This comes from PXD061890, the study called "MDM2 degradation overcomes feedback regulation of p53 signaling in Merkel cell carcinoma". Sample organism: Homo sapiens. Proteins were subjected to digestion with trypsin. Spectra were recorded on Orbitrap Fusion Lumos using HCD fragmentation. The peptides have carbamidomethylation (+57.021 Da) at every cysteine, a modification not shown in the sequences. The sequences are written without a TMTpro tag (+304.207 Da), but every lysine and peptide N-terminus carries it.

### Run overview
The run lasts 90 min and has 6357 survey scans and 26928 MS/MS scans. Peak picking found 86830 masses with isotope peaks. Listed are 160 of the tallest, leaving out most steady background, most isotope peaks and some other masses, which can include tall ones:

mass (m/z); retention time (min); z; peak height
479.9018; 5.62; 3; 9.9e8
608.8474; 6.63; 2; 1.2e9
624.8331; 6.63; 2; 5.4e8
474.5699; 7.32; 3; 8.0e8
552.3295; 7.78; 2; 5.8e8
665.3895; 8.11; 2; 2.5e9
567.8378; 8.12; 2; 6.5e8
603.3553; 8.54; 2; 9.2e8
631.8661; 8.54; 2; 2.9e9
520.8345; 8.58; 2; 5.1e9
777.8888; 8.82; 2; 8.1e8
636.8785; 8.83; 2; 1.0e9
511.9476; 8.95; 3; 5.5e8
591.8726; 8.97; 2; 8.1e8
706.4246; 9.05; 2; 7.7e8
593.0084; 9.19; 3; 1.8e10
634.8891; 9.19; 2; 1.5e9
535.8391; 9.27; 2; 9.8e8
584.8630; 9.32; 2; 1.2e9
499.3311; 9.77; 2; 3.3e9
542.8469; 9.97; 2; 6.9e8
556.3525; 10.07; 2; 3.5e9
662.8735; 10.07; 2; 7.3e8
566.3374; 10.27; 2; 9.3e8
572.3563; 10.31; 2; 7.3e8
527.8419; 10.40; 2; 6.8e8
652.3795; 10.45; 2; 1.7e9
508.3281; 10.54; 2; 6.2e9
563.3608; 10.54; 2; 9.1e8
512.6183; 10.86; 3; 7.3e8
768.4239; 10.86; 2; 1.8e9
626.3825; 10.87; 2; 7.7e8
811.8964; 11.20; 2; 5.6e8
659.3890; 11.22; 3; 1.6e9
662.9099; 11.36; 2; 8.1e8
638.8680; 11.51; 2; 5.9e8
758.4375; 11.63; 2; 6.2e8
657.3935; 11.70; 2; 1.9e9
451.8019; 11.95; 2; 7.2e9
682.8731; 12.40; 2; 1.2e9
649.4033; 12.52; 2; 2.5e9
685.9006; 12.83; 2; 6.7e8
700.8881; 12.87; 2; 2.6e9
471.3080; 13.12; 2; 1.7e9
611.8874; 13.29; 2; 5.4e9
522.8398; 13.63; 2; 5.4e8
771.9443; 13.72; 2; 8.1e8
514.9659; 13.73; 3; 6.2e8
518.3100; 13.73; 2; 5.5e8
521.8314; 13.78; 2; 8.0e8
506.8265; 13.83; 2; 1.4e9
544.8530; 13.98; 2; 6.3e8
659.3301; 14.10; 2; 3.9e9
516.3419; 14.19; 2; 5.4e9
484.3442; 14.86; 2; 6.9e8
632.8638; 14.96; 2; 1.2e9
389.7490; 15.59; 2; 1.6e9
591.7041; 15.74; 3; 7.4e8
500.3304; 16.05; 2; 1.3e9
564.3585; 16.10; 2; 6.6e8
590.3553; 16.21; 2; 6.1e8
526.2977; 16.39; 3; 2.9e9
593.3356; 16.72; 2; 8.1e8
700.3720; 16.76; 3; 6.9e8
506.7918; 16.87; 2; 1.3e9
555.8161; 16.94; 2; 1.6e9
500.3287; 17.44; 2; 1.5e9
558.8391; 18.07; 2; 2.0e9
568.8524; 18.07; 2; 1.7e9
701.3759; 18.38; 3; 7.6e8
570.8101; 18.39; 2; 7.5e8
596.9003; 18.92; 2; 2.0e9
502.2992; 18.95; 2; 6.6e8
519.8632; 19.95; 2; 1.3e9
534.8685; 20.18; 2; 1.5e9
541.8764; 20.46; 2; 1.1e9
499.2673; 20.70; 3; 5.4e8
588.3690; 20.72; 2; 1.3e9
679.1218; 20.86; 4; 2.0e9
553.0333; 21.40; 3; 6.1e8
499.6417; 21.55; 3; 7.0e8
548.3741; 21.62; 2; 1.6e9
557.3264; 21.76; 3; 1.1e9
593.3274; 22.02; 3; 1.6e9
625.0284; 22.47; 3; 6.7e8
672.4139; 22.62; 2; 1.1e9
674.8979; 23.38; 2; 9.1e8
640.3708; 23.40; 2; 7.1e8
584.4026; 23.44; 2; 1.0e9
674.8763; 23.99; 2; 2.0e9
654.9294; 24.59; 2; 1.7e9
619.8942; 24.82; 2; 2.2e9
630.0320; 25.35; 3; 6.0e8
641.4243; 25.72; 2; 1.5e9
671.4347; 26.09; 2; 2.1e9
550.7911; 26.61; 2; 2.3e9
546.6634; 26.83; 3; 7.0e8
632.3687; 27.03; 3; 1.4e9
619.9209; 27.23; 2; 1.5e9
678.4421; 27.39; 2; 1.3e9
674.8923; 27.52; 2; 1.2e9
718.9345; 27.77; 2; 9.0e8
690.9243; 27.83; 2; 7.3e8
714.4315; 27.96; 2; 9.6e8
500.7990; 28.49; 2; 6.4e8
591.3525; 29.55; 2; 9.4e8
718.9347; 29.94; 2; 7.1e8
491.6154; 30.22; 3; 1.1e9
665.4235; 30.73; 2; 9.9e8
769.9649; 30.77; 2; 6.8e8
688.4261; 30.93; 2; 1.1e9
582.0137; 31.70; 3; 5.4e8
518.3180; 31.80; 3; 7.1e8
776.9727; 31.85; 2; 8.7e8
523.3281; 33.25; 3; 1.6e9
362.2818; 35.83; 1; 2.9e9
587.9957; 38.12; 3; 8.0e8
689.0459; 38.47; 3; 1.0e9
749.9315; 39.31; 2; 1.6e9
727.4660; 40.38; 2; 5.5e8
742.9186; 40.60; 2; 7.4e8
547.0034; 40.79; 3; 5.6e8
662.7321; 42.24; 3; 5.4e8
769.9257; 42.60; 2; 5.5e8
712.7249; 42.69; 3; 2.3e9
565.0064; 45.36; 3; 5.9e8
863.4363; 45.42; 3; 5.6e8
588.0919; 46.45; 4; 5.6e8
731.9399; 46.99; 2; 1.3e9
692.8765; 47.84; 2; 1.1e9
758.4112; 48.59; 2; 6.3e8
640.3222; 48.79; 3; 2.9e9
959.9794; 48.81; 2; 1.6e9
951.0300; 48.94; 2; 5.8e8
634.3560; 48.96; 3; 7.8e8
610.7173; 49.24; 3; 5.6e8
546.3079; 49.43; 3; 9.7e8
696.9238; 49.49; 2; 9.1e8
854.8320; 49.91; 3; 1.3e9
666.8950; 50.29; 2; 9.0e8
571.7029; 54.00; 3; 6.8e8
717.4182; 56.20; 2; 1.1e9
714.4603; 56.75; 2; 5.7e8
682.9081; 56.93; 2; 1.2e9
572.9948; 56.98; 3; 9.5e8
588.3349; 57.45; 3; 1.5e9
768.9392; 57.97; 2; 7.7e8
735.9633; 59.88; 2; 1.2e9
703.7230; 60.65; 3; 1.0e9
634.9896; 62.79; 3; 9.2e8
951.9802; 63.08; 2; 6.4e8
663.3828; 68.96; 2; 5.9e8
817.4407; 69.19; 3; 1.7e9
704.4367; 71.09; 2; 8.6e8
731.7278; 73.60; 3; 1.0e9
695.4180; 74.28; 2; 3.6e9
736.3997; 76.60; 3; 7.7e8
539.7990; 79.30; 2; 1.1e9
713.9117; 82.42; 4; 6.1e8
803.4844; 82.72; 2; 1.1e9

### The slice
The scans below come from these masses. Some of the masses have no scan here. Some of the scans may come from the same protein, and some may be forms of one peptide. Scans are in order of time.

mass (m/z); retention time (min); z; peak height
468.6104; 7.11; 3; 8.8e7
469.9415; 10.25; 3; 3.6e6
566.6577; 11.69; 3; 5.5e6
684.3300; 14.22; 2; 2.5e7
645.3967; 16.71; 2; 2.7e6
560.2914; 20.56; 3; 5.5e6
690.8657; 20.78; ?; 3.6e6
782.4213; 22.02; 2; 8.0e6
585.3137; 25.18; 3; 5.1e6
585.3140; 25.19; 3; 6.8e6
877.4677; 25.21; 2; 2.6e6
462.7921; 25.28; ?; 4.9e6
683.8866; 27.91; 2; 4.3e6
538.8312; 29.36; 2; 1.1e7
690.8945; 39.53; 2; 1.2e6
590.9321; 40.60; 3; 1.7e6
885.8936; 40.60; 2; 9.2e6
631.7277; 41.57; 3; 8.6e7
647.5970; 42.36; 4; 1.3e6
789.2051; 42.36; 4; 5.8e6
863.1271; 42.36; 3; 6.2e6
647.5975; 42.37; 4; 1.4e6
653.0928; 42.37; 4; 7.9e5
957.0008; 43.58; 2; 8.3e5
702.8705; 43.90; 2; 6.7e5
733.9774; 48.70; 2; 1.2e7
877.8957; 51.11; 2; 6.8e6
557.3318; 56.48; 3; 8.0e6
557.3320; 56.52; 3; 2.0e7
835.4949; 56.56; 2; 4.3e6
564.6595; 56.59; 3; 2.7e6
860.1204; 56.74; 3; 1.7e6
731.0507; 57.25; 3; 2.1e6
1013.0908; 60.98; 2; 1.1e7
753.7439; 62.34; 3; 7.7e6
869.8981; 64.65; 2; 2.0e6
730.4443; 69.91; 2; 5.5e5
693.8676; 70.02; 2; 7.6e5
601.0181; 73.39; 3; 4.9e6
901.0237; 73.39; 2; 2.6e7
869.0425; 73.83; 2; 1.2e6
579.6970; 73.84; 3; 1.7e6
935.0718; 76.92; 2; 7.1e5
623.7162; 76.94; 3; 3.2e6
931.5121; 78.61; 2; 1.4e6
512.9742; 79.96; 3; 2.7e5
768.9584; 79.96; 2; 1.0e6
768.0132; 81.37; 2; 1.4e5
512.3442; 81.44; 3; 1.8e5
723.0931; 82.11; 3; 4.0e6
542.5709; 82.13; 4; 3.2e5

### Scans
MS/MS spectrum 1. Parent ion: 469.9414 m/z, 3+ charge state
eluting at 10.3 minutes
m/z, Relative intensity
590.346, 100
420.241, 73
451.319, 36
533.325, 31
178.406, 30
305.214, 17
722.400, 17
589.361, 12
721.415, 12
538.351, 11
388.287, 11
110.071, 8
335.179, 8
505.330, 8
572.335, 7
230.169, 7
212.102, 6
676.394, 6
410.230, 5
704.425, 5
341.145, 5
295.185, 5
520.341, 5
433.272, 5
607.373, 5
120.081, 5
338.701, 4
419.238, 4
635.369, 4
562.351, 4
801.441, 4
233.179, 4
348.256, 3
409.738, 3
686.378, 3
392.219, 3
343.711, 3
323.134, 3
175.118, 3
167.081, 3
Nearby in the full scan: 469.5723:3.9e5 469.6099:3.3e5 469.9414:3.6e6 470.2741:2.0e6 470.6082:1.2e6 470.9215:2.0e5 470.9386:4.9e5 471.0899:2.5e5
Ion assignments: [(451.319, "y1 +K"), (538.351, "y2 +S"), (607.373, "y3 +S(-18.01)"), (721.415, "y4 +N"), (409.738, "y5²⁺ +P"), (420.241, "b1 +D"), (533.325, "b2 +L"), (590.346, "b3 +G"), (801.441, "b5 +PN"), (520.341, "y2-H2O"), (589.361, "y3-H2O"), (295.185, "y3-H2O²⁺"), (572.335, "b3-H2O"), (505.330, "a2"), (562.351, "a3"), (212.102, "int. PN"), (305.214, "tag ion")]
ID: DLGPNS(-18.01)SK
Match probability: 0.75
Lower-ranked matches: DLGPNSS(-18.01)K (0.15)
Source protein: Calpain-1 catalytic subunit (CAPN1, P07384)

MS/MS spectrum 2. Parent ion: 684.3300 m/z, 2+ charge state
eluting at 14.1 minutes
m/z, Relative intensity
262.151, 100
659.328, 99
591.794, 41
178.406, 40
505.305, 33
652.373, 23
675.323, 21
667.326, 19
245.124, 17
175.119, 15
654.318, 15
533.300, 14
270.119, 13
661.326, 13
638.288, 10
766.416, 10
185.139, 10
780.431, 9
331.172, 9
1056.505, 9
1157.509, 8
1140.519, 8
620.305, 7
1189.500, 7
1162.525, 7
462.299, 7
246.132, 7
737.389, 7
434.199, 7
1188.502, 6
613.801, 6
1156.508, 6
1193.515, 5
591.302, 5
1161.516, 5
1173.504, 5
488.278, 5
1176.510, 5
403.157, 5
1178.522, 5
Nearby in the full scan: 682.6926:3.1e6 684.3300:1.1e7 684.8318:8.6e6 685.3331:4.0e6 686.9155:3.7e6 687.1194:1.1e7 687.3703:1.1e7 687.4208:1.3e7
Ion assignments: no ion series assigned
ID: no confident match

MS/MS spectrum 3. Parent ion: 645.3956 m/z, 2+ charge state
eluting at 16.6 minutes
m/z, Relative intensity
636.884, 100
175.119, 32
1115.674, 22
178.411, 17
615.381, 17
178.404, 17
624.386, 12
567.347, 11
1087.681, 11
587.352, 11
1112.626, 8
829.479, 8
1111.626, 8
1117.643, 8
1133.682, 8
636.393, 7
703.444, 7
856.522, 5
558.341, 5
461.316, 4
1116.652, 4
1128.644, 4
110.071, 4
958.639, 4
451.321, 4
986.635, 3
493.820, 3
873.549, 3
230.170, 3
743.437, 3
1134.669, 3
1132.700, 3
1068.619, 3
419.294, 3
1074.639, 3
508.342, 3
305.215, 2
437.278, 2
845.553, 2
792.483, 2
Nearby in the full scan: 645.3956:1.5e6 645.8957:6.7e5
Ion assignments: [(175.119, "y1 +R"), (587.352, "y5"), (829.479, "y7 +IE"), (461.316, "b1 +R"), (703.444, "b3 +IE"), (873.549, "b5 +GL"), (437.278, "b5²⁺"), (986.635, "b6 +I"), (493.820, "b6²⁺"), (1115.674, "b7 +E"), (558.341, "b7²⁺"), (743.437, "b4-NH3"), (856.522, "b5-NH3"), (845.553, "a5"), (958.639, "a6"), (1087.681, "a7"), (636.393, "parent-H2O²⁺"), (636.884, "parent-NH3²⁺"), (305.215, "tag ion")]
ID: RIEGLIER
Match probability: 0.95
Lower-ranked matches: none
Source protein: Cullin-3 (CUL3, Q13618)

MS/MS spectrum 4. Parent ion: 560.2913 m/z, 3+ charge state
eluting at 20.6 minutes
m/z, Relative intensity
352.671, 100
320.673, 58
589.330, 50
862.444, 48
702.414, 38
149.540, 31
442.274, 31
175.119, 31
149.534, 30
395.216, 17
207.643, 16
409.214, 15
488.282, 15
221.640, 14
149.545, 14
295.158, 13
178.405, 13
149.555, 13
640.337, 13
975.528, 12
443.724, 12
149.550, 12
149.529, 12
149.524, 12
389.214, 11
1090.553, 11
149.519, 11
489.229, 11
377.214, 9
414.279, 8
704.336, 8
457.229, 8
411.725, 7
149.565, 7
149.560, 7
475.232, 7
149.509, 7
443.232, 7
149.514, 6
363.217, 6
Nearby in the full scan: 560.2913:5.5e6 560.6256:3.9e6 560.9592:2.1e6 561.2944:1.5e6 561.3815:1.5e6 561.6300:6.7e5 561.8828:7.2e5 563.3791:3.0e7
Ion assignments: [(175.119, "y1 +R"), (389.214, "y3 +VD"), (488.282, "y4 +V"), (589.330, "y5 +T"), (702.414, "y6 +L"), (862.444, "y7 +C"), (975.528, "y8 +L"), (442.274, "b1 +H"), (221.640, "b1²⁺"), (295.158, "b2²⁺ +M(+15.99)"), (704.336, "b3 +D"), (352.671, "b3²⁺"), (409.214, "b4²⁺ +L"), (489.229, "b5²⁺ +C"), (640.337, "b3-CH4SO"), (414.279, "a1")]
ID: HM(+15.99)DLCLTVVDR
Match probability: 0.99
Lower-ranked matches: none
Source protein: Polypeptide N-acetylgalactosaminyltransferase 2 (GALNT2, Q10471)

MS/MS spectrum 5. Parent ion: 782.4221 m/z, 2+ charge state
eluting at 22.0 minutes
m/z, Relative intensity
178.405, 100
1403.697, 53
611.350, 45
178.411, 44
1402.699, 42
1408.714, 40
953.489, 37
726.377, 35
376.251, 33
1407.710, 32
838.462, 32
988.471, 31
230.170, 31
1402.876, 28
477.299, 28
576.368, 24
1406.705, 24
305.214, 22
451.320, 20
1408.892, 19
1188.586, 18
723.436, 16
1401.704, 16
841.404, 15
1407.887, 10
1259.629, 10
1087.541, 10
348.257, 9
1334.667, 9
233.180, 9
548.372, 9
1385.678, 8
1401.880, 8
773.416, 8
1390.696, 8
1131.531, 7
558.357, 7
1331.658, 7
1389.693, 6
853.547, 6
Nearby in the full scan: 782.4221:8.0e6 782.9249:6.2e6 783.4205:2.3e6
Ion assignments: [(451.320, "y1 +K"), (611.350, "y2 +C"), (726.377, "y3 +D"), (841.404, "y4 +D"), (988.471, "y5 +F"), (1087.541, "y6 +V"), (1188.586, "y7 +T"), (376.251, "b1 +A"), (477.299, "b2 +T"), (576.368, "b3 +V"), (723.436, "b4 +F"), (838.462, "b5 +D"), (953.489, "b6 +D"), (558.357, "b3-H2O"), (348.257, "a1"), (548.372, "a3"), (773.416, "parent-H2O²⁺"), (305.214, "tag ion")]
ID: ATVFDDCK
Match probability: 0.99
Lower-ranked matches: none
Source protein: Syntaxin-binding protein 3 (STXBP3, O00186)

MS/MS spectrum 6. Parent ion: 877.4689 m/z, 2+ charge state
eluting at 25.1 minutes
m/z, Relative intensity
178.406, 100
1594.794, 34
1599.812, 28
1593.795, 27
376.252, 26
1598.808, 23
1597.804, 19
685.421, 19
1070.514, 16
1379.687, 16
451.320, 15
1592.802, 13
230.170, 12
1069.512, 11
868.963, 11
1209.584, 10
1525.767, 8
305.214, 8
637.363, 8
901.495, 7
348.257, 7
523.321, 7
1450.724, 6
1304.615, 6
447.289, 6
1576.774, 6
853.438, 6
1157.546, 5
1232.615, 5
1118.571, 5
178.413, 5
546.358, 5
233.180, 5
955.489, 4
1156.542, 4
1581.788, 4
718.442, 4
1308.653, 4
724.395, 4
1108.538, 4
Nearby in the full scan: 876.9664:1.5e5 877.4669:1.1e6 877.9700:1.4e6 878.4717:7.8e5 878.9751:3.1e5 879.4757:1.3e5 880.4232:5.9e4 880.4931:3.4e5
Ion assignments: [(451.320, "y1 +K"), (685.421, "y3 +SF"), (901.495, "y5 +TD"), (376.252, "b1 +A"), (523.321, "b2 +F"), (637.363, "b3 +N"), (724.395, "b4 +S"), (853.438, "b5 +E"), (1069.512, "b7 +TD"), (1156.542, "b8 +S"), (348.257, "a1"), (305.214, "tag ion"), (1157.546, "b8+i")]
ID: AFNSETDSFK
Match probability: 0.99
Lower-ranked matches: none
Source protein: Synergin gamma (SYNRG, Q9UMZ2)

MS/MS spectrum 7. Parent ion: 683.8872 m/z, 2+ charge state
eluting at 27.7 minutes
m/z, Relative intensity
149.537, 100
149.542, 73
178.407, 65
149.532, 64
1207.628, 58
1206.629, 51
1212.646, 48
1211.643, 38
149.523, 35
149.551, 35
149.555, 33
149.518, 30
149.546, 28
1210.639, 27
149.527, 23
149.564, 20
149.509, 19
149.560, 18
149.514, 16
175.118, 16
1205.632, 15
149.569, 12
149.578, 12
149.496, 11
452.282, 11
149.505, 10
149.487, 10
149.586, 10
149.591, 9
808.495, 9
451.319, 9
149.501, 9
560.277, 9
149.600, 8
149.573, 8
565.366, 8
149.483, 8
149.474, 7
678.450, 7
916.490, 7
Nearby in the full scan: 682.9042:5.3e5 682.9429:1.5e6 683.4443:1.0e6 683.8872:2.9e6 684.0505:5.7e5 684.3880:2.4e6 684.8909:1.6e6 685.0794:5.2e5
Ion assignments: [(175.118, "y1 +R"), (560.277, "y4 +QQE"), (452.282, "b1 +F"), (565.366, "b2 +I"), (678.450, "b3 +L")]
ID: FILEQQER
Match probability: 0.90
Lower-ranked matches: none
Source protein: Hyaluronan mediated motility receptor (HMMR, O75330)

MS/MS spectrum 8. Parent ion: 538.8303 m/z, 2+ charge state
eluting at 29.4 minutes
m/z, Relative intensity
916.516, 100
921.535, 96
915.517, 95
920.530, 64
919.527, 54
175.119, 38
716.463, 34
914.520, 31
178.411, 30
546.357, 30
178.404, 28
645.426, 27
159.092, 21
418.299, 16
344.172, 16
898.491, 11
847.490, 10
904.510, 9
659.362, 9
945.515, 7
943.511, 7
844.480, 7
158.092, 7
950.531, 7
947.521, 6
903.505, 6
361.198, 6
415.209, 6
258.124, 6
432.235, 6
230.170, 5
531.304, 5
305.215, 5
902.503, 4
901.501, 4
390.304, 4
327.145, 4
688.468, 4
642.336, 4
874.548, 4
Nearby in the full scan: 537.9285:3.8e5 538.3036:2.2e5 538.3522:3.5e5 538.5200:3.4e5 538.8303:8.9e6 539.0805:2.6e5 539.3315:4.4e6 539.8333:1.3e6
Ion assignments: [(175.119, "y1 +R"), (361.198, "y2 +W"), (432.235, "y3 +A"), (531.304, "y4 +V"), (659.362, "y6 +GA"), (418.299, "b1 +L"), (546.357, "b3 +GA"), (645.426, "b4 +V"), (716.463, "b5 +A"), (158.092, "y1-NH3"), (344.172, "y2-NH3"), (415.209, "y3-NH3"), (642.336, "y6-NH3"), (390.304, "a1"), (688.468, "a5"), (159.092, "immonium W"), (305.215, "tag ion")]
ID: LGAVAWR
Match probability: 0.99
Lower-ranked matches: none
Source protein: Mitochondrial amidoxime-reducing component 1 (MTARC1, Q5VT66)

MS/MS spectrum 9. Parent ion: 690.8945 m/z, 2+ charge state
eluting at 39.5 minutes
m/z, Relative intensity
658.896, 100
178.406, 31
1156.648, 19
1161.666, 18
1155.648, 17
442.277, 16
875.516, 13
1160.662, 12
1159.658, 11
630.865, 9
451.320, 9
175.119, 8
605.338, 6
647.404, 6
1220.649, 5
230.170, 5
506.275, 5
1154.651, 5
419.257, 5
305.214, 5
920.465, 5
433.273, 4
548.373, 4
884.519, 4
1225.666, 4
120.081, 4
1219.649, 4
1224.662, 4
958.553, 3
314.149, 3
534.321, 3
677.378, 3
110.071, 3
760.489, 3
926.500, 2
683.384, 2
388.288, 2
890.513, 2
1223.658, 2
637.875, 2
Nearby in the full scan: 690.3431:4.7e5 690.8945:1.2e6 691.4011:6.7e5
Ion assignments: [(175.119, "y1 +R"), (506.275, "y4 +M(+15.99)IA"), (433.273, "b1 +Q"), (534.321, "b2 +T"), (647.404, "b3 +L"), (760.489, "b4 +L"), (875.516, "b5 +D"), (442.277, "y4-CH4SO"), (884.519, "y8-CH4SO"), (958.553, "b6-CH4SO"), (658.896, "parent-CH4SO²⁺"), (305.214, "tag ion")]
ID: QTLLDM(+15.99)IAR
Match probability: 0.90
Lower-ranked matches: none
Source protein: Cullin-3 (CUL3, Q13618)

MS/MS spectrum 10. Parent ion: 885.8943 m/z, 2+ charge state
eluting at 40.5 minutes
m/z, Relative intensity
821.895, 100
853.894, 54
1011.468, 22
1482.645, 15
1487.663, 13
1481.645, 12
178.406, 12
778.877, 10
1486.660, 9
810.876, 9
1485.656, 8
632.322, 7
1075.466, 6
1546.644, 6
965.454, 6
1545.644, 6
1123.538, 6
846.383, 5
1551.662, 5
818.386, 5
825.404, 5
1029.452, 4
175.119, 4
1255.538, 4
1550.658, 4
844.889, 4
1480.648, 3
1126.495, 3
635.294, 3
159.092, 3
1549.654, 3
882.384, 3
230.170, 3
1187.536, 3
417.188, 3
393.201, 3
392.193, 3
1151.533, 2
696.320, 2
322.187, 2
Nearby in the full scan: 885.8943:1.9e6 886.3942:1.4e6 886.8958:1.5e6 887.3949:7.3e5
Ion assignments: [(175.119, "y1 +R"), (322.187, "y2 +F"), (1075.466, "y8"), (696.320, "b3 +M(+15.99)ED"), (882.384, "b5 +GE"), (1029.452, "b6 +F"), (392.193, "y3-NH3"), (825.404, "y6-CH4SO"), (1011.468, "y8-CH4SO"), (1126.495, "y9-CH4SO"), (1255.538, "y10-CH4SO"), (632.322, "b3-CH4SO"), (818.386, "b5-CH4SO"), (965.454, "b6-CH4SO"), (1151.533, "b7-CH4SO"), (853.894, "parent-CH4SO²⁺"), (159.092, "immonium W")]
ID: M(+15.99)EDGEFWM(+15.99)SFR
Match probability: 0.90
Lower-ranked matches: none
Source protein: Calpain-1 catalytic subunit (CAPN1, P07384)

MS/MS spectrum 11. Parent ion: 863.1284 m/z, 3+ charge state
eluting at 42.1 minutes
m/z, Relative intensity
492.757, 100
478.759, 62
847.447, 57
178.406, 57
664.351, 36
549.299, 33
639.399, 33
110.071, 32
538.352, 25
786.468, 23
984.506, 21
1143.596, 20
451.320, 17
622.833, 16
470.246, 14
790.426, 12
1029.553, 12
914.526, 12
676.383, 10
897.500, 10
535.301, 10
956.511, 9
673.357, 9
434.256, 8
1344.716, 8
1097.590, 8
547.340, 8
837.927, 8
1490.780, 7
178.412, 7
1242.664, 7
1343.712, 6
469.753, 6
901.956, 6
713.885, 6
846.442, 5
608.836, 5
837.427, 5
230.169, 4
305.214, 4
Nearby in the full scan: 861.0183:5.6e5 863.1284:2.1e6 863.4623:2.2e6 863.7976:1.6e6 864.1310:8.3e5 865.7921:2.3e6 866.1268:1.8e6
Ion assignments: [(451.320, "y1 +K"), (538.352, "y2 +S"), (639.399, "y3 +T"), (786.468, "y4 +F"), (914.526, "y5 +Q"), (1029.553, "y6 +D"), (1143.596, "y7 +N"), (1242.664, "y8 +V"), (1343.712, "y9 +T"), (1490.780, "y10 +F"), (434.256, "b1 +E"), (547.340, "b2 +I"), (676.383, "b3 +E"), (790.426, "b4 +N"), (847.447, "b5 +G"), (984.506, "b6 +H"), (492.757, "b6²⁺"), (1097.590, "b7 +I"), (549.299, "b7²⁺"), (622.833, "b8²⁺ +F"), (673.357, "b9²⁺ +T"), (837.427, "b12²⁺ +VND"), (897.500, "y5-NH3"), (664.351, "b9-H2O²⁺"), (713.885, "b10-H2O²⁺"), (956.511, "a6"), (110.071, "immonium H"), (305.214, "tag ion"), (837.927, "b12²⁺+i"), (1344.716, "y9+i")]
ID: EIENGHIFTVNDQFTSK
Match probability: 0.99
Lower-ranked matches: none
Source protein: Cullin-3 (CUL3, Q13618)

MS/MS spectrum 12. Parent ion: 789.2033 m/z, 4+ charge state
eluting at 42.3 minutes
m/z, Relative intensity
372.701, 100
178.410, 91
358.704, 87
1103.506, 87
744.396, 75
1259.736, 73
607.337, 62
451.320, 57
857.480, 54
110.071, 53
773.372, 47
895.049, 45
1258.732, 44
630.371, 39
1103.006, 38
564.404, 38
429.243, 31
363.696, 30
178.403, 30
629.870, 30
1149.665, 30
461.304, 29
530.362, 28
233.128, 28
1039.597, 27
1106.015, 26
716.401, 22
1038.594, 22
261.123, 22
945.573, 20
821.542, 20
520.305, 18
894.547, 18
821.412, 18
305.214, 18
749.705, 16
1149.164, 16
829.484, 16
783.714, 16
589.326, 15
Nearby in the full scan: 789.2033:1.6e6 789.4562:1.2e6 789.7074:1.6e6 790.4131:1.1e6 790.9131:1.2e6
Ion assignments: [(451.320, "y1 +K"), (564.404, "y2 +I"), (821.542, "y5 +SAV"), (1258.732, "y9"), (629.870, "y9²⁺"), (894.547, "y11²⁺ +PK"), (520.305, "b2 +SQ"), (607.337, "b3 +S"), (744.396, "b4 +H"), (372.701, "b4²⁺"), (857.480, "b5 +L"), (429.243, "b5²⁺"), (589.326, "b3-H2O"), (363.696, "b4-H2O²⁺"), (716.401, "a4"), (829.484, "a5"), (233.128, "int. PY-CO"), (261.123, "int. PY"), (530.362, "int. PK"), (1038.594, "int. PYFTPK"), (110.071, "immonium H"), (305.214, "tag ion"), (630.371, "y9²⁺+i"), (895.049, "y11²⁺+i"), (1039.597, "int. PYFTPK+i"), (1259.736, "y9+i")]
ID: SQSHLPYFTPKPPQDSAVIK picked at isotope +1
Match probability: 0.90
Lower-ranked matches: none
Source protein: Pleckstrin homology domain-containing family A member 1 (PLEKHA1, Q9HB21)

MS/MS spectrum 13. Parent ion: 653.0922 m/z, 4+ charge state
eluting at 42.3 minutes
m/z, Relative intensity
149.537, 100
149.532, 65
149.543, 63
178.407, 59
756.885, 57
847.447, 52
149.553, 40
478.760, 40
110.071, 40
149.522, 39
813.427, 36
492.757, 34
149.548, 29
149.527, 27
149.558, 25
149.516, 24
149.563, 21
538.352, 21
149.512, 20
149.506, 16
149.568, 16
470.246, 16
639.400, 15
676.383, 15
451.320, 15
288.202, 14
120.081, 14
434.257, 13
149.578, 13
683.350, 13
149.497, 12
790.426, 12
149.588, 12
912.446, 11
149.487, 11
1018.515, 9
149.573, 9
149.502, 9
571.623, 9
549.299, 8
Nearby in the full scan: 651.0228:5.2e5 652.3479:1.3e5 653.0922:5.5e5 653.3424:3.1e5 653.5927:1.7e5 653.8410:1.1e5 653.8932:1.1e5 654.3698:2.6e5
Compared with scan 11, this peptide measures about 21.98 Da heavier. The peaks in common include that scan's b3, b4, b5, b6²⁺, b7²⁺, y1, y2 and y3.
Ion assignments: [(451.320, "y1 +K"), (538.352, "y2 +S"), (639.400, "y3 +T"), (683.350, "y9²⁺"), (756.885, "y10²⁺ +F"), (813.427, "y11²⁺ +I"), (434.257, "b1 +E"), (676.383, "b3 +IE"), (790.426, "b4 +N"), (847.447, "b5 +G"), (492.757, "b6²⁺ +H"), (549.299, "b7²⁺ +I"), (912.446, "b13²⁺"), (110.071, "immonium H"), (120.081, "immonium F")]
ID: EIENGHIFTVNDQFTSK + a sodium ion in place of a proton (+21.982 Da) (site open)
Match probability: 0.90
Lower-ranked matches: none
Source protein: Cullin-3 (CUL3, Q13618)

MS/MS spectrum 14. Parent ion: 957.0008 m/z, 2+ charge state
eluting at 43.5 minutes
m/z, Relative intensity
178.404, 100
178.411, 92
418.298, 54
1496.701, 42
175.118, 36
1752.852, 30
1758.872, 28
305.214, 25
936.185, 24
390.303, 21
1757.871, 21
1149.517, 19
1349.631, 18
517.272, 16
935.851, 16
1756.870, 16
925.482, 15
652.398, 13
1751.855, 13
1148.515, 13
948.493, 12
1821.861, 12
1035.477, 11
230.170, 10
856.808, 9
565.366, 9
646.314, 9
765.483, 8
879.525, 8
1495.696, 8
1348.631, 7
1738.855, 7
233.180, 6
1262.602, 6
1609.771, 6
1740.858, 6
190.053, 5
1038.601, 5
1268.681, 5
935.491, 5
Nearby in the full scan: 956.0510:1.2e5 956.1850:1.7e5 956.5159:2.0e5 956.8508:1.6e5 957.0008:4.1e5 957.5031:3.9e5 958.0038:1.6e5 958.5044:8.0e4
Ion assignments: [(175.118, "y1 +R"), (517.272, "y4 +NLD"), (646.314, "y5 +E"), (1148.515, "y10"), (1348.631, "y12 +SI"), (1495.696, "y13 +F"), (418.298, "b1 +I"), (565.366, "b2 +F"), (652.398, "b3 +S"), (765.483, "b4 +I"), (879.525, "b5 +N"), (390.303, "a1"), (948.493, "parent-NH3²⁺"), (305.214, "tag ion")]
ID: IFSINGTTEENLDR
Match probability: 0.99
Lower-ranked matches: none
Source protein: Syntaxin-binding protein 3 (STXBP3, O00186)

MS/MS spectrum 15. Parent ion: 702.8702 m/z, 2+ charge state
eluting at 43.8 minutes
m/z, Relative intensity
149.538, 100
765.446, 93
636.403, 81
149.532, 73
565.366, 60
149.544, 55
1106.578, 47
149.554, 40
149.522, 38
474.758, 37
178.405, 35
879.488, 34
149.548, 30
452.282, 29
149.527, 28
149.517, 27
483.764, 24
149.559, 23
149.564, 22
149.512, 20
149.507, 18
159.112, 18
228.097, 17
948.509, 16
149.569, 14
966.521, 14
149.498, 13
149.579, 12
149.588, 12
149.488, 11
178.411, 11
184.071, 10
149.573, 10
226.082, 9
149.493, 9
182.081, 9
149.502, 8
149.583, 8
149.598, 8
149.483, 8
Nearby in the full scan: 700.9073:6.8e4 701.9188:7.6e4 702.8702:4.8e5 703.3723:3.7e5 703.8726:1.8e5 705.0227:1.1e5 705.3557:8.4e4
Ion assignments: [(182.081, "y1 +Y"), (452.282, "b1 +F"), (565.366, "b2 +L"), (636.403, "b3 +A"), (765.446, "b4 +E"), (879.488, "b5 +N"), (966.521, "b6 +S"), (948.509, "b6-H2O"), (1106.578, "b8-H2O")]
ID: FLAENSASVY
Match probability: 0.99
Lower-ranked matches: none
Source protein: Cullin-3 (CUL3, Q13618)

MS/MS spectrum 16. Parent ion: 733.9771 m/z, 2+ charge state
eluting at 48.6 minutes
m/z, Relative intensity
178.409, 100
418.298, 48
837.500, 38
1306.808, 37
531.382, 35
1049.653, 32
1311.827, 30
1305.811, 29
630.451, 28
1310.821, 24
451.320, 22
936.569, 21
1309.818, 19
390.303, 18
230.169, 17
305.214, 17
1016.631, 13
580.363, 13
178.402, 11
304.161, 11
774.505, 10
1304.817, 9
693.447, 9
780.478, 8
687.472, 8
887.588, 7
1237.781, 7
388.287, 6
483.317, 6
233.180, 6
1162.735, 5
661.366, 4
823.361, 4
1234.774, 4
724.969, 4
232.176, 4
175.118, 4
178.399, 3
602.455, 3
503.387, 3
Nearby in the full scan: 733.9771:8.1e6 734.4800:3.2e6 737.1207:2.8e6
Ion assignments: [(451.320, "y1 +K"), (580.363, "y2 +E"), (693.447, "y3 +L"), (780.478, "y4 +S"), (837.500, "y5 +G"), (936.569, "y6 +V"), (1049.653, "y7 +L"), (418.298, "b1 +I"), (531.382, "b2 +L"), (630.451, "b3 +V"), (687.472, "b4 +G"), (774.505, "b5 +S"), (887.588, "b6 +L"), (1016.631, "b7 +E"), (390.303, "a1"), (503.387, "a2"), (602.455, "a3"), (724.969, "parent-H2O²⁺"), (305.214, "tag ion")]
ID: ILVGSLEK
Match probability: 0.99
Lower-ranked matches: none
Source protein: Poly(A) polymerase alpha (PAPOLA, P51003) (or a close relative)

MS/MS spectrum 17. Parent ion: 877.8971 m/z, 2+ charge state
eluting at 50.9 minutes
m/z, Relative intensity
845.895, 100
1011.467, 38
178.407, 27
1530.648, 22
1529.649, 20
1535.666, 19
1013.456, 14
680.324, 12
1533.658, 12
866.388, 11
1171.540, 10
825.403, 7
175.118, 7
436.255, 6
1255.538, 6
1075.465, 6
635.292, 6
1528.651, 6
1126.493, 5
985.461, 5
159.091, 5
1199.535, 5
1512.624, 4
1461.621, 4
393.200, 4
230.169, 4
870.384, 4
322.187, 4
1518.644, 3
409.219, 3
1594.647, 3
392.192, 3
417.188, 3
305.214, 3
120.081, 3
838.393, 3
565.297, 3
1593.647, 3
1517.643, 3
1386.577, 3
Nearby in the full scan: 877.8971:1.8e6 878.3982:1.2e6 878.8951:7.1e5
Compared with scan 10, this peptide measures about 15.99 Da lighter. Recurring here: that scan's y1, y2 and y8. Shifted by that mass: scan 10's b3 to 680.324, b5 to 866.388, b6 to 1013.456.
Ion assignments: [(175.118, "y1 +R"), (322.187, "y2 +F"), (409.219, "y3 +S"), (1075.465, "y8"), (436.255, "b1 +M"), (565.297, "b2 +E"), (680.324, "b3 +D"), (866.388, "b5 +GE"), (1013.456, "b6 +F"), (1199.535, "b7 +W"), (392.192, "y3-NH3"), (825.403, "y6-CH4SO"), (1011.467, "y8-CH4SO"), (1126.493, "y9-CH4SO"), (1255.538, "y10-CH4SO"), (838.393, "a5"), (985.461, "a6"), (1171.540, "a7"), (845.895, "parent-CH4SO²⁺"), (120.081, "immonium F"), (159.091, "immonium W"), (305.214, "tag ion")]
ID: MEDGEFWM(+15.99)SFR
Match probability: 0.99
Lower-ranked matches: none
Source protein: Calpain-1 catalytic subunit (CAPN1, P07384)

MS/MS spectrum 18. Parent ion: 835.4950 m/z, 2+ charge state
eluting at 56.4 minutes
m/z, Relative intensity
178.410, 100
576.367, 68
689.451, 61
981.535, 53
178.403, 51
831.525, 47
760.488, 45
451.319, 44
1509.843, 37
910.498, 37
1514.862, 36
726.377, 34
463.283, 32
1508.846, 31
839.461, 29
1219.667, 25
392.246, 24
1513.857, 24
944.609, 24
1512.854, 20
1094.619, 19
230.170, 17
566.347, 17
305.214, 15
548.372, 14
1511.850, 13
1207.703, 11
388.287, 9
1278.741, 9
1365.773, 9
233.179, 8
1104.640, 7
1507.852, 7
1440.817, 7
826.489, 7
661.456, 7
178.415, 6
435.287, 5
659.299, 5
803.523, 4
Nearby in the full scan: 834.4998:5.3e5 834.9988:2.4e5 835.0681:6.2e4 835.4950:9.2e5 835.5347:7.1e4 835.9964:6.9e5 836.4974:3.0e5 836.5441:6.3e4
Ion assignments: [(451.319, "y1 +K"), (566.347, "y2 +D"), (726.377, "y3 +C"), (839.461, "y4 +L"), (910.498, "y5 +A"), (981.535, "y6 +A"), (1094.619, "y7 +I"), (1207.703, "y8 +L"), (1278.741, "y9 +A"), (392.246, "b1 +S"), (463.283, "b2 +A"), (576.367, "b3 +L"), (689.451, "b4 +I"), (760.488, "b5 +A"), (831.525, "b6 +A"), (944.609, "b7 +L"), (1104.640, "b8 +C"), (1219.667, "b9 +D"), (435.287, "a2"), (548.372, "a3"), (661.456, "a4"), (826.489, "parent-H2O²⁺"), (305.214, "tag ion")]
ID: SALIAALCDK
Match probability: 0.99
Lower-ranked matches: none
Source protein: Immunity-related GTPase family Q protein (IRGQ, Q8WZA9)

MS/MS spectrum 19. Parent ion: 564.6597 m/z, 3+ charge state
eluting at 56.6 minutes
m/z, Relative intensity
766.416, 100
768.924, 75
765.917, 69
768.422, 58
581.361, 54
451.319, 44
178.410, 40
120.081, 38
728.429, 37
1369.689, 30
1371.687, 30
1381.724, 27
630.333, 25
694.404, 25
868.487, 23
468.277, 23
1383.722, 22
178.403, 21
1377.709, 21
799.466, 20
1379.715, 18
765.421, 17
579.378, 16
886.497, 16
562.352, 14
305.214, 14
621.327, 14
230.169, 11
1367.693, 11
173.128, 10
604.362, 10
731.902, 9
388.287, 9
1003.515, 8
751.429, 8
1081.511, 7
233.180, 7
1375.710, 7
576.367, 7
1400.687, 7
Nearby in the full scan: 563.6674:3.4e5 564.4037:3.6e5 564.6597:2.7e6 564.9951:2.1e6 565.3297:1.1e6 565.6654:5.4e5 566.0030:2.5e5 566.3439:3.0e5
Ion assignments: no ion series assigned
ID: unknown

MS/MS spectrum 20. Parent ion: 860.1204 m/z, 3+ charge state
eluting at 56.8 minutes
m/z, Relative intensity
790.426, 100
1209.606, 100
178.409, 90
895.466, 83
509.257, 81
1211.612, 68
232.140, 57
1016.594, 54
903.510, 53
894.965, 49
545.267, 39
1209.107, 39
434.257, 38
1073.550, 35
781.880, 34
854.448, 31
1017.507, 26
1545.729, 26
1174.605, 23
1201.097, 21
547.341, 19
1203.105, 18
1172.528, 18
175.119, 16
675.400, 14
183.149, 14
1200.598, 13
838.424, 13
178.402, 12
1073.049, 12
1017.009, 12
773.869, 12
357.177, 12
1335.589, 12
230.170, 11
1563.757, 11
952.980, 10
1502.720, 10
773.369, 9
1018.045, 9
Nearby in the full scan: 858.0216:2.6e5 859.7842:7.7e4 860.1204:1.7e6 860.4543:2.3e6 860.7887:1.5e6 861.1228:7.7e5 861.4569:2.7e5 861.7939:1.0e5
Ion assignments: [(175.119, "y1 +R"), (232.140, "y2 +G"), (545.267, "y5 +PSE"), (1017.507, "y9"), (509.257, "y9²⁺"), (781.880, "y14²⁺"), (838.424, "y15²⁺ +L"), (894.965, "y16²⁺ +I"), (1073.049, "y19²⁺ +LQD"), (434.257, "b1 +E"), (547.341, "b2 +L"), (675.400, "b3 +Q"), (790.426, "b4 +D"), (903.510, "b5 +I"), (1016.594, "b6 +L"), (1172.528, "y11-NH3"), (1335.589, "y12-NH3"), (1545.729, "y14-NH3"), (773.369, "y14-NH3²⁺"), (854.448, "parent-NH3³⁺"), (357.177, "int. LQD"), (773.869, "y14-NH3²⁺+i"), (895.466, "y16²⁺+i")]
ID: ELQDILPLYGDTSQRPSEGR
Match probability: 0.99
Lower-ranked matches: none
Source protein: Rho guanine nucleotide exchange factor 11 (ARHGEF11, O15085)

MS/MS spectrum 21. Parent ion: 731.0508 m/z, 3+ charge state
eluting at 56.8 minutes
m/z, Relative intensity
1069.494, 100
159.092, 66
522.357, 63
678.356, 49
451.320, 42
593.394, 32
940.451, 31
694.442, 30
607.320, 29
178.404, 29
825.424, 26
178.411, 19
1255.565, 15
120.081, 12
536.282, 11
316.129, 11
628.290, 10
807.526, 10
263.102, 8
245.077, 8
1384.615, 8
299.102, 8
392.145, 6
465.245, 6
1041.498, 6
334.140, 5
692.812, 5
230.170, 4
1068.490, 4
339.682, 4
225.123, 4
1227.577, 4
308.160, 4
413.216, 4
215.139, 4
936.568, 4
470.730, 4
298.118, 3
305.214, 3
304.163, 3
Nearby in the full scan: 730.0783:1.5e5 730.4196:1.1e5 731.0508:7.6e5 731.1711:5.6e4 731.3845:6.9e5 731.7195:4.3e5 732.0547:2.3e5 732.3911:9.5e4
Ion assignments: [(451.320, "y1 +K"), (522.357, "y2 +A"), (593.394, "y3 +A"), (694.442, "y4 +T"), (807.526, "y5 +L"), (936.568, "y6 +E"), (465.245, "b1 +C"), (536.282, "b2 +A"), (607.320, "b3 +A"), (678.356, "b4 +A"), (825.424, "b5 +F"), (940.451, "b6 +D"), (1069.494, "b7 +E"), (1255.565, "b8 +W"), (1384.615, "b9 +E"), (1041.498, "a7"), (1227.577, "a8"), (215.139, "int. LT"), (245.077, "int. DE"), (263.102, "int. FD"), (298.118, "int. EW-H2O"), (316.129, "int. EW"), (334.140, "int. AFD"), (392.145, "int. FDE"), (120.081, "immonium F"), (159.092, "immonium W"), (305.214, "tag ion")]
ID: CAAAFDEWELTAAK
Match probability: 0.99
Lower-ranked matches: none
Source protein: von Willebrand factor A domain-containing protein 5B2 (VWA5B2, Q8N398)

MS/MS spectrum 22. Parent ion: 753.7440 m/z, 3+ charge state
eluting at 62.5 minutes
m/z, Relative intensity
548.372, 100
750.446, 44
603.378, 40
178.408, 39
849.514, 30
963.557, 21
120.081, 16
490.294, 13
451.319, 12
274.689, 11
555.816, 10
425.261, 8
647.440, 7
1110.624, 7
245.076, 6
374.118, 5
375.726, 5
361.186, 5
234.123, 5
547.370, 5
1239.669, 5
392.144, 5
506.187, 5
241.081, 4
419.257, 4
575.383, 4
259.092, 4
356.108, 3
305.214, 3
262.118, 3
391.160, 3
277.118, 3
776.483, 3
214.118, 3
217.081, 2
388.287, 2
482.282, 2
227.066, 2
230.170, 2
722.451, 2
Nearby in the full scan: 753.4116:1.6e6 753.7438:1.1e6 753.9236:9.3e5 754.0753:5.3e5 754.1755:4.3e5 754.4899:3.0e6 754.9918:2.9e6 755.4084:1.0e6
Ion assignments: [(451.319, "y1 +K"), (548.372, "y2 +P"), (274.689, "y2²⁺"), (647.440, "y3 +V"), (776.483, "y4 +E"), (419.257, "b1 +N"), (490.294, "b2 +A"), (603.378, "b3 +I"), (750.446, "b4 +F"), (849.514, "b5 +V"), (963.557, "b6 +N"), (1110.624, "b7 +F"), (1239.669, "b8 +E"), (575.383, "a3"), (722.451, "a4"), (214.118, "int. VN"), (217.081, "int. ED-CO"), (227.066, "int. ED-H2O"), (234.123, "int. NF-CO"), (241.081, "int. EE-H2O"), (245.076, "int. ED"), (259.092, "int. EE"), (262.118, "int. NF"), (277.118, "int. FE"), (356.108, "int. EDE-H2O"), (361.186, "int. FVN"), (374.118, "int. EDE"), (391.160, "int. NFE"), (392.144, "int. FED"), (506.187, "int. NFED"), (120.081, "immonium F"), (305.214, "tag ion")]
ID: NAIFVNFEDEEVPK
Match probability: 0.99
Lower-ranked matches: none
Source protein: General transcription factor 3C polypeptide 5 (GTF3C5, Q9Y5Q8)

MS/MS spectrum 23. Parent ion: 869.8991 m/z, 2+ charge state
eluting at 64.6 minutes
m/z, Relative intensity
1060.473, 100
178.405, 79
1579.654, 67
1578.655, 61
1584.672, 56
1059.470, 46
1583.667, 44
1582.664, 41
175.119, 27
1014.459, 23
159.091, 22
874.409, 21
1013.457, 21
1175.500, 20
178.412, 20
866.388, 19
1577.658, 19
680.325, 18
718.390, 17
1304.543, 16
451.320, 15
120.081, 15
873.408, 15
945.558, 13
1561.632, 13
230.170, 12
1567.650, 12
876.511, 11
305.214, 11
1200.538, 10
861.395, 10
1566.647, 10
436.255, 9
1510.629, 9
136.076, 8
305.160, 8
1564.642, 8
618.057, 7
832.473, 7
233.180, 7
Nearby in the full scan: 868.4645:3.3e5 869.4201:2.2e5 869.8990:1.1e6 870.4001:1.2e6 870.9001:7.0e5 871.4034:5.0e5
Relative to scan 17, this peptide measures about 16.00 Da lighter. The peaks in common include scan 17's b1, b3, b5, b6 and y1. Shifted by that mass: scan 17's y8 to 1059.470.
Ion assignments: [(175.119, "y1 +R"), (873.408, "y6"), (1059.470, "y8 +GE"), (436.255, "b1 +M"), (680.325, "b3 +ED"), (866.388, "b5 +GE"), (1013.457, "b6 +F"), (305.160, "y2-NH3"), (120.081, "immonium F"), (159.091, "immonium W"), (305.214, "tag ion"), (1014.459, "b6+i")]
ID: MEDGEFWMSFR
Match probability: 0.99
Lower-ranked matches: none
Source protein: Calpain-1 catalytic subunit (CAPN1, P07384)

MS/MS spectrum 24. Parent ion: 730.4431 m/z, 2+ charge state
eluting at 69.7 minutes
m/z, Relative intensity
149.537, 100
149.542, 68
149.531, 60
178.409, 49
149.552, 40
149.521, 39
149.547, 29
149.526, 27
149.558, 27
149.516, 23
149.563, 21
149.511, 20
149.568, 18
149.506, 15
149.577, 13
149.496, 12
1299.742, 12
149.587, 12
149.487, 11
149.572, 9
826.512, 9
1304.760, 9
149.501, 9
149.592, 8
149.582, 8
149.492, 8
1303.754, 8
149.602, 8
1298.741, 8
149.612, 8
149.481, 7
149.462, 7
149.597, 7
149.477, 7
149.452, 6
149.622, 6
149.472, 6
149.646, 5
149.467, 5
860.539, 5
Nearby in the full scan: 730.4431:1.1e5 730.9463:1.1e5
Ion assignments: [(826.512, "y7"), (860.539, "b5")]
ID: ITDLLPNITR
Match probability: 0.60
Lower-ranked matches: none
Source protein: Man(5)GlcNAc(2)-PP-dolichol translocation protein RFT1 (RFT1, Q96AA3), if the peptide is right

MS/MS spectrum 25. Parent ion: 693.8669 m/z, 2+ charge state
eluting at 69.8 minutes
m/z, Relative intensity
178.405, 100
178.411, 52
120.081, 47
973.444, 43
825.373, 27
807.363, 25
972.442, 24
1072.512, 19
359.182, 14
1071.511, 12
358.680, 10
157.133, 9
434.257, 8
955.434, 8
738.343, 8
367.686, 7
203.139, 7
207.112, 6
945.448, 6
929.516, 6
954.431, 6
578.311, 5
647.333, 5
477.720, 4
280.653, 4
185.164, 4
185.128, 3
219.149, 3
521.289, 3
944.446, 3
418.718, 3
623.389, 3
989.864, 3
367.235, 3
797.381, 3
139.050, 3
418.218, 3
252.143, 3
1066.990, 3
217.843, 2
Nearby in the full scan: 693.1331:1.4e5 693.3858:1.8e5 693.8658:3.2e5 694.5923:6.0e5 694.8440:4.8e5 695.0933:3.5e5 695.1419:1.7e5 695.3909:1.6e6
Ion assignments: [(203.139, "y2 +AL"), (434.257, "b1 +E"), (521.289, "b2 +S"), (578.311, "b3 +G"), (738.343, "b4 +C"), (825.373, "b5 +S"), (972.442, "b6 +F"), (1071.511, "b7 +V"), (185.128, "y2-H2O"), (807.363, "b5-H2O"), (954.431, "b6-H2O"), (797.381, "a5"), (944.446, "a6"), (120.081, "immonium F")]
ID: ESGCSFVLAL
Match probability: 0.99
Lower-ranked matches: none
Source protein: Calpain-1 catalytic subunit (CAPN1, P07384)

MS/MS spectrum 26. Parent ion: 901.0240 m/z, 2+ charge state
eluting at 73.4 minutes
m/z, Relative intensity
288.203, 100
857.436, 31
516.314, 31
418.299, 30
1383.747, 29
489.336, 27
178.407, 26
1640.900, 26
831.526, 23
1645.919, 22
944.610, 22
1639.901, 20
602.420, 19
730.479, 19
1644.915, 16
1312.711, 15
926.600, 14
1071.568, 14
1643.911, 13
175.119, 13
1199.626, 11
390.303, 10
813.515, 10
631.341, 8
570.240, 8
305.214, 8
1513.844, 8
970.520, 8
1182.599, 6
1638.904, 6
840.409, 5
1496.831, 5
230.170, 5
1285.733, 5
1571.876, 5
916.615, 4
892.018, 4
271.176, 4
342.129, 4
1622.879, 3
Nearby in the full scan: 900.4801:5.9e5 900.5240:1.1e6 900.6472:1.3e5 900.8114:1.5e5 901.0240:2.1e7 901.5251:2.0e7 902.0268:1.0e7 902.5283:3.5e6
Ion assignments: [(175.119, "y1 +R"), (288.203, "y2 +L"), (516.314, "y4 +LD"), (631.341, "y5 +D"), (857.436, "y7 +PE"), (970.520, "y8 +I"), (1071.568, "y9 +T"), (1199.626, "y10 +Q"), (1312.711, "y11 +L"), (1383.747, "y12 +A"), (418.299, "b1 +L"), (489.336, "b2 +A"), (602.420, "b3 +L"), (730.479, "b4 +Q"), (831.526, "b5 +T"), (944.610, "b6 +I"), (1285.733, "b9 +PED"), (1513.844, "b11 +LD"), (271.176, "y2-NH3"), (840.409, "y7-NH3"), (1182.599, "y10-NH3"), (813.515, "b5-H2O"), (926.600, "b6-H2O"), (390.303, "a1"), (916.615, "a6"), (892.018, "parent-H2O²⁺"), (342.129, "int. PED"), (570.240, "int. PEDLD"), (305.214, "tag ion")]
ID: LALQTIPEDLDLR
Match probability: 0.99
Lower-ranked matches: none
Source protein: Poly(A) polymerase alpha (PAPOLA, P51003) (or a close relative)

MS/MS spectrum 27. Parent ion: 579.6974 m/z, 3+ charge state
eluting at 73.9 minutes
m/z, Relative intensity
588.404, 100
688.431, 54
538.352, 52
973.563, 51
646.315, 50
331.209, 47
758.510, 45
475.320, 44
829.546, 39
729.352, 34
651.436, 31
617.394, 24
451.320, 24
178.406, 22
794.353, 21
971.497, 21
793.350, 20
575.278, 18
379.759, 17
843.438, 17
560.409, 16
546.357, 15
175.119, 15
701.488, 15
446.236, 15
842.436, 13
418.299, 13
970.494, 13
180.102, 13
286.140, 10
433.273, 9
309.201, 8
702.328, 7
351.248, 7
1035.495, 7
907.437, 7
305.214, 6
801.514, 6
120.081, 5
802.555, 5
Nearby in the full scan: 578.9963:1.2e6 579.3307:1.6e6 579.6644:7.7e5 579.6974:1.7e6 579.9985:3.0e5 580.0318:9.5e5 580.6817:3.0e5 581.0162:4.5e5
Ion assignments: [(451.320, "y1 +K"), (538.352, "y2 +S"), (651.436, "y3 +L"), (433.273, "b1 +Q"), (546.357, "b2 +L"), (617.394, "b3 +A"), (688.431, "b4 +A"), (801.514, "b5 +L"), (973.563, "b7 +GD"), (286.140, "int. LGD"), (305.214, "tag ion")]
ID: QLAALGDILSK
Match probability: 0.99
Lower-ranked matches: none
Source protein: Rho guanine nucleotide exchange factor 11 (ARHGEF11, O15085)

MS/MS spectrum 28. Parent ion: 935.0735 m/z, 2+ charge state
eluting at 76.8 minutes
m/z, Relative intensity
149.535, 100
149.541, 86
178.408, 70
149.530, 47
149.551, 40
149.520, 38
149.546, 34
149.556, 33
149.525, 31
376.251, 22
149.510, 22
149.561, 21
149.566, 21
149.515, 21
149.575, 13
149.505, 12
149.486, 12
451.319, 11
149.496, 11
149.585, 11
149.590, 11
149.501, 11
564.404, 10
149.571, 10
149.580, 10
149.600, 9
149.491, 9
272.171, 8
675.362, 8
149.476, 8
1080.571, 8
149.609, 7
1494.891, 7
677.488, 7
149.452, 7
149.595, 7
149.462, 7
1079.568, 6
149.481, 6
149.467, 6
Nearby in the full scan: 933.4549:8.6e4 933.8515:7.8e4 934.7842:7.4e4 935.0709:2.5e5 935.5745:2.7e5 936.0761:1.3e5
Ion assignments: [(451.319, "y1 +K"), (564.404, "y2 +L"), (677.488, "y3 +I"), (376.251, "b1 +A"), (675.362, "b4 +PSD"), (1079.568, "b7 +LYQ"), (1080.571, "b7+i")]
ID: APSDLYQIILK
Match probability: 0.90
Lower-ranked matches: none
Source protein: Calpain-1 catalytic subunit (CAPN1, P07384)

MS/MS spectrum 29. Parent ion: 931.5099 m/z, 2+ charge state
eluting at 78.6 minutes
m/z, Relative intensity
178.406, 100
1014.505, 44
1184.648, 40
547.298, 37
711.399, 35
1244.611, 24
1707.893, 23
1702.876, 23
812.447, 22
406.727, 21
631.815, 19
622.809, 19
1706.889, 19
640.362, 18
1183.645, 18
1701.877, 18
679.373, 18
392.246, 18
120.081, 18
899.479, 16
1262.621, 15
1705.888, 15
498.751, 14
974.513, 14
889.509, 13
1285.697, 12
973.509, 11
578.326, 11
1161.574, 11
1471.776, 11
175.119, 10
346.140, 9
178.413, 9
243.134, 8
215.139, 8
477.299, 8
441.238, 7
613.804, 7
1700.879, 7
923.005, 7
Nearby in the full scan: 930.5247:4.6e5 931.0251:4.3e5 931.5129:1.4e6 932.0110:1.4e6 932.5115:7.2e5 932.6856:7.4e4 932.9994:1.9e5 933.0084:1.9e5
Ion assignments: [(175.119, "y1 +R"), (547.298, "y4 +SWV"), (973.509, "y8"), (1183.645, "y10 +PL"), (392.246, "b1 +S"), (578.326, "b2 +W"), (679.373, "b3 +T"), (889.509, "b5 +PL"), (974.513, "y8+i")]
ID: SWTPLPLTDSWVR
Match probability: 0.99
Lower-ranked matches: none
Source protein: von Willebrand factor A domain-containing protein 5B2 (VWA5B2, Q8N398)

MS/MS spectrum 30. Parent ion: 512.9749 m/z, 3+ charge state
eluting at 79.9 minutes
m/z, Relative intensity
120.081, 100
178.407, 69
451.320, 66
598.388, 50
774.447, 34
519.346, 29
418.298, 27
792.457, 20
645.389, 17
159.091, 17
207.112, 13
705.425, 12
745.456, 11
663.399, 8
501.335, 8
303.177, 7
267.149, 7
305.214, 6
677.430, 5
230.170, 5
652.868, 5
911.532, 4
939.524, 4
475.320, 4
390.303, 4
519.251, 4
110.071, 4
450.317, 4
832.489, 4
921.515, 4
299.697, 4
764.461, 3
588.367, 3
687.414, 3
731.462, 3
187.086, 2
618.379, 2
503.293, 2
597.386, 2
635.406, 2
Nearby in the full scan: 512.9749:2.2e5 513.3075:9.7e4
Ion assignments: [(451.320, "y1 +K"), (598.388, "y2 +F"), (299.697, "y2²⁺"), (745.456, "y3 +F"), (832.489, "y4 +S"), (418.298, "b1 +L"), (519.346, "b2 +T"), (705.425, "b3 +W"), (792.457, "b4 +S"), (939.524, "b5 +F"), (501.335, "b2-H2O"), (687.414, "b3-H2O"), (774.447, "b4-H2O"), (921.515, "b5-H2O"), (390.303, "a1"), (677.430, "a3"), (764.461, "a4"), (911.532, "a5"), (120.081, "immonium F"), (159.091, "immonium W"), (305.214, "tag ion")]
ID: LTWSFFK
Match probability: 0.99
Lower-ranked matches: none
Source protein: Man(5)GlcNAc(2)-PP-dolichol translocation protein RFT1 (RFT1, Q96AA3)

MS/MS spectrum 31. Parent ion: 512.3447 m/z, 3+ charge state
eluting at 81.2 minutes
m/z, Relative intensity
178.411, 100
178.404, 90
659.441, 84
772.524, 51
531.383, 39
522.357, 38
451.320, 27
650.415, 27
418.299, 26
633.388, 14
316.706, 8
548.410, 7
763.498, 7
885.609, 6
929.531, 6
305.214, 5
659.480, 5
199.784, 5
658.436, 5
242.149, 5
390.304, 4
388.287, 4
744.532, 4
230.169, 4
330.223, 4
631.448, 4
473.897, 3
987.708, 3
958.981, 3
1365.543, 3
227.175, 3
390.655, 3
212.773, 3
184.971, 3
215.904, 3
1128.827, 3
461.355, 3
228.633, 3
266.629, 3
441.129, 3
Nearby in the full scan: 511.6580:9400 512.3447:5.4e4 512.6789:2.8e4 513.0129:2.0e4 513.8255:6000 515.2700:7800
Ion assignments: [(451.320, "y1 +K"), (522.357, "y2 +A"), (650.415, "y3 +Q"), (763.498, "y4 +L"), (418.299, "b1 +L"), (531.383, "b2 +L"), (659.441, "b3 +Q"), (772.524, "b4 +L"), (885.609, "b5 +L"), (633.388, "y3-NH3"), (390.304, "a1"), (631.448, "a3"), (744.532, "a4"), (227.175, "int. LL"), (242.149, "int. LQ"), (305.214, "tag ion")]
ID: LLQLLQAK
Match probability: 0.99
Lower-ranked matches: none
Source protein: DNA repair protein RAD51 homolog 4 (RAD51D, O75771)

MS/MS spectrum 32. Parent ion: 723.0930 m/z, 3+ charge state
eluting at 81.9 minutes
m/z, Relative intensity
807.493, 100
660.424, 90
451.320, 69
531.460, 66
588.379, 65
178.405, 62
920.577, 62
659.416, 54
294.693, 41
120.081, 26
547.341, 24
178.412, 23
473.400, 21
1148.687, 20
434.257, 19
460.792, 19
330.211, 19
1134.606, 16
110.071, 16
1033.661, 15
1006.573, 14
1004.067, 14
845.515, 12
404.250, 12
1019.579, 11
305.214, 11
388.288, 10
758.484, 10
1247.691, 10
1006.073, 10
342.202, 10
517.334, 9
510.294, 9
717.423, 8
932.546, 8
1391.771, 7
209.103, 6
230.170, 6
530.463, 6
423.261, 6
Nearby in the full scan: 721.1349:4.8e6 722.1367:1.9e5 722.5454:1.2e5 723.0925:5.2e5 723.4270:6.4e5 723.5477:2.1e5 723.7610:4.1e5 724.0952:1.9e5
Ion assignments: [(451.320, "y1 +K"), (588.379, "y2 +H"), (294.693, "y2²⁺"), (659.416, "y3 +A"), (330.211, "y3²⁺"), (758.484, "y4 +V"), (845.515, "y5 +S"), (423.261, "y5²⁺"), (932.546, "y6 +S"), (1019.579, "y7 +S"), (510.294, "y7²⁺"), (1134.606, "y8 +D"), (1247.691, "y9 +L"), (434.257, "b1 +E"), (547.341, "b2 +L"), (660.424, "b3 +L"), (807.493, "b4 +F"), (920.577, "b5 +L"), (1033.661, "b6 +L"), (1148.687, "b7 +D"), (1391.771, "b10-H2O"), (209.103, "int. AH"), (342.202, "int. LLD"), (110.071, "immonium H"), (120.081, "immonium F"), (305.214, "tag ion")]
ID: ELLFLLDSSSVAHK
Match probability: 0.99
Lower-ranked matches: none
Source protein: von Willebrand factor A domain-containing protein 5B2 (VWA5B2, Q8N398)

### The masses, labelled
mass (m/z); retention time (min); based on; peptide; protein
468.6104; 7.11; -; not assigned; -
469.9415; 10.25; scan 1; DLGPNS(-18.01)SK (site uncertain); CAPN1
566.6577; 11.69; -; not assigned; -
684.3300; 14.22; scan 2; not assigned; -
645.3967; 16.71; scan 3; RIEGLIER; CUL3
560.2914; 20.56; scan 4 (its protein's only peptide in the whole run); HM(+15.99)DLCLTVVDR; GALNT2 (rests on one peptide)
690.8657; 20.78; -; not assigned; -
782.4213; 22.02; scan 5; ATVFDDCK; STXBP3
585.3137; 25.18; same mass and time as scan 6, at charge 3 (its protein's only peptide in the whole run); AFNSETDSFK; SYNRG (rests on one peptide)
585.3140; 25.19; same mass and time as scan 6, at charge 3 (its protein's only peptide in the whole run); AFNSETDSFK; SYNRG (rests on one peptide)
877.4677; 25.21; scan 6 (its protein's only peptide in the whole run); AFNSETDSFK; SYNRG (rests on one peptide)
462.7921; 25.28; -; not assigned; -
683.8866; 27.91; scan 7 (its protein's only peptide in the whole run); FILEQQER; HMMR (rests on one peptide)
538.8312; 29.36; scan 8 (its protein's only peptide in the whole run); LGAVAWR; MTARC1 (rests on one peptide)
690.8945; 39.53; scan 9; QTLLDM(+15.99)IAR; CUL3
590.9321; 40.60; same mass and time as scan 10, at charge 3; M(+15.99)EDGEFWM(+15.99)SFR; CAPN1
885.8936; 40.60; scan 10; M(+15.99)EDGEFWM(+15.99)SFR; CAPN1
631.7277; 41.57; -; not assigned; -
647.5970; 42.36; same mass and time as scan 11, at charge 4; EIENGHIFTVNDQFTSK; CUL3
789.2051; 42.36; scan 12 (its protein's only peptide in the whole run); SQSHLPYFTPKPPQDSAVIK picked at isotope +1; PLEKHA1 (rests on one peptide)
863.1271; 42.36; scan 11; EIENGHIFTVNDQFTSK; CUL3
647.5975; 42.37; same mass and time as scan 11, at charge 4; EIENGHIFTVNDQFTSK; CUL3
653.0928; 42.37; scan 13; EIENGHIFTVNDQFTSK with a sodium ion in place of a proton (+21.982 Da); the site is not settled; CUL3
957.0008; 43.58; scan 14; IFSINGTTEENLDR; STXBP3
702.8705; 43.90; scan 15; FLAENSASVY; CUL3
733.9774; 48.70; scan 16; ILVGSLEK; PAPOLA (or a close relative)
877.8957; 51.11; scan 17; MEDGEFWM(+15.99)SFR; CAPN1
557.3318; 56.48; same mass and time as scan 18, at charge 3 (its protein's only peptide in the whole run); SALIAALCDK; IRGQ (rests on one peptide)
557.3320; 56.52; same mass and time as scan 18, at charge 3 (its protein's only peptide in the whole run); SALIAALCDK; IRGQ (rests on one peptide)
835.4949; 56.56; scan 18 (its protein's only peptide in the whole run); SALIAALCDK; IRGQ (rests on one peptide)
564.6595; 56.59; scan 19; not assigned; -
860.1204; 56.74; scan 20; ELQDILPLYGDTSQRPSEGR; ARHGEF11
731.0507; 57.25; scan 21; CAAAFDEWELTAAK; VWA5B2
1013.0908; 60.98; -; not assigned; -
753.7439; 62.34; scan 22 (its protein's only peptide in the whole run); NAIFVNFEDEEVPK; GTF3C5 (rests on one peptide)
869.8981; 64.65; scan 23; MEDGEFWMSFR; CAPN1
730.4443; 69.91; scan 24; ITDLLPNITR (uncertain); RFT1, if the peptide is right
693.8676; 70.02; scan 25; ESGCSFVLAL; CAPN1
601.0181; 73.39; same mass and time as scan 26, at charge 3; LALQTIPEDLDLR; PAPOLA (or a close relative)
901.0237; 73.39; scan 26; LALQTIPEDLDLR; PAPOLA (or a close relative)
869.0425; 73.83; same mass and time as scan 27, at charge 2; QLAALGDILSK; ARHGEF11
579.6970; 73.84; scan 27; QLAALGDILSK; ARHGEF11
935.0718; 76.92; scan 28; APSDLYQIILK; CAPN1
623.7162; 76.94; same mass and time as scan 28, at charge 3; APSDLYQIILK; CAPN1
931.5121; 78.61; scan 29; SWTPLPLTDSWVR; VWA5B2
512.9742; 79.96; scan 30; LTWSFFK; RFT1
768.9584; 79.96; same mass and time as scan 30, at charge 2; LTWSFFK; RFT1
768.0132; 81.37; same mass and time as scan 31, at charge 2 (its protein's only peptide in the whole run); LLQLLQAK; RAD51D (rests on one peptide)
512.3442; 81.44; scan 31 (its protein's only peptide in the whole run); LLQLLQAK; RAD51D (rests on one peptide)
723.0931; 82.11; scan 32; ELLFLLDSSSVAHK; VWA5B2
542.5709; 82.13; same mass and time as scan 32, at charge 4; ELLFLLDSSSVAHK; VWA5B2

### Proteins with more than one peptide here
- Scans 1, 10, 17, 23, 25 and 28: 4 peptides of Calpain-1 catalytic subunit (CAPN1, P07384). These scans cover residues 72-79, 230-240, 329-339 and 414-423 of its 714 residues.
- Scans 3, 9, 11, 13 and 15: 4 peptides of Cullin-3 (CUL3, Q13618). These scans cover residues 163-171, 224-233, 652-668 and 744-751 of its 768 residues.
- Scans 5 and 14: 2 peptides of Syntaxin-binding protein 3 (STXBP3, O00186). These scans cover residues 20-27 and 412-425 of its 592 residues.
- Scans 16 and 26: 2 peptides of Poly(A) polymerase alpha (PAPOLA, P51003). These scans cover residues 173-185 and 400-407 of its 745 residues. Each could also come from a close relative.
- Scans 20 and 27: 2 peptides of Rho guanine nucleotide exchange factor 11 (ARHGEF11, O15085). These scans cover residues 192-211 and 453-463 of its 1522 residues.
- Scans 21, 29 and 32: 3 peptides of von Willebrand factor A domain-containing protein 5B2 (VWA5B2, Q8N398). These scans cover residues 9-21, 354-367 and 1180-1193 of its 1242 residues.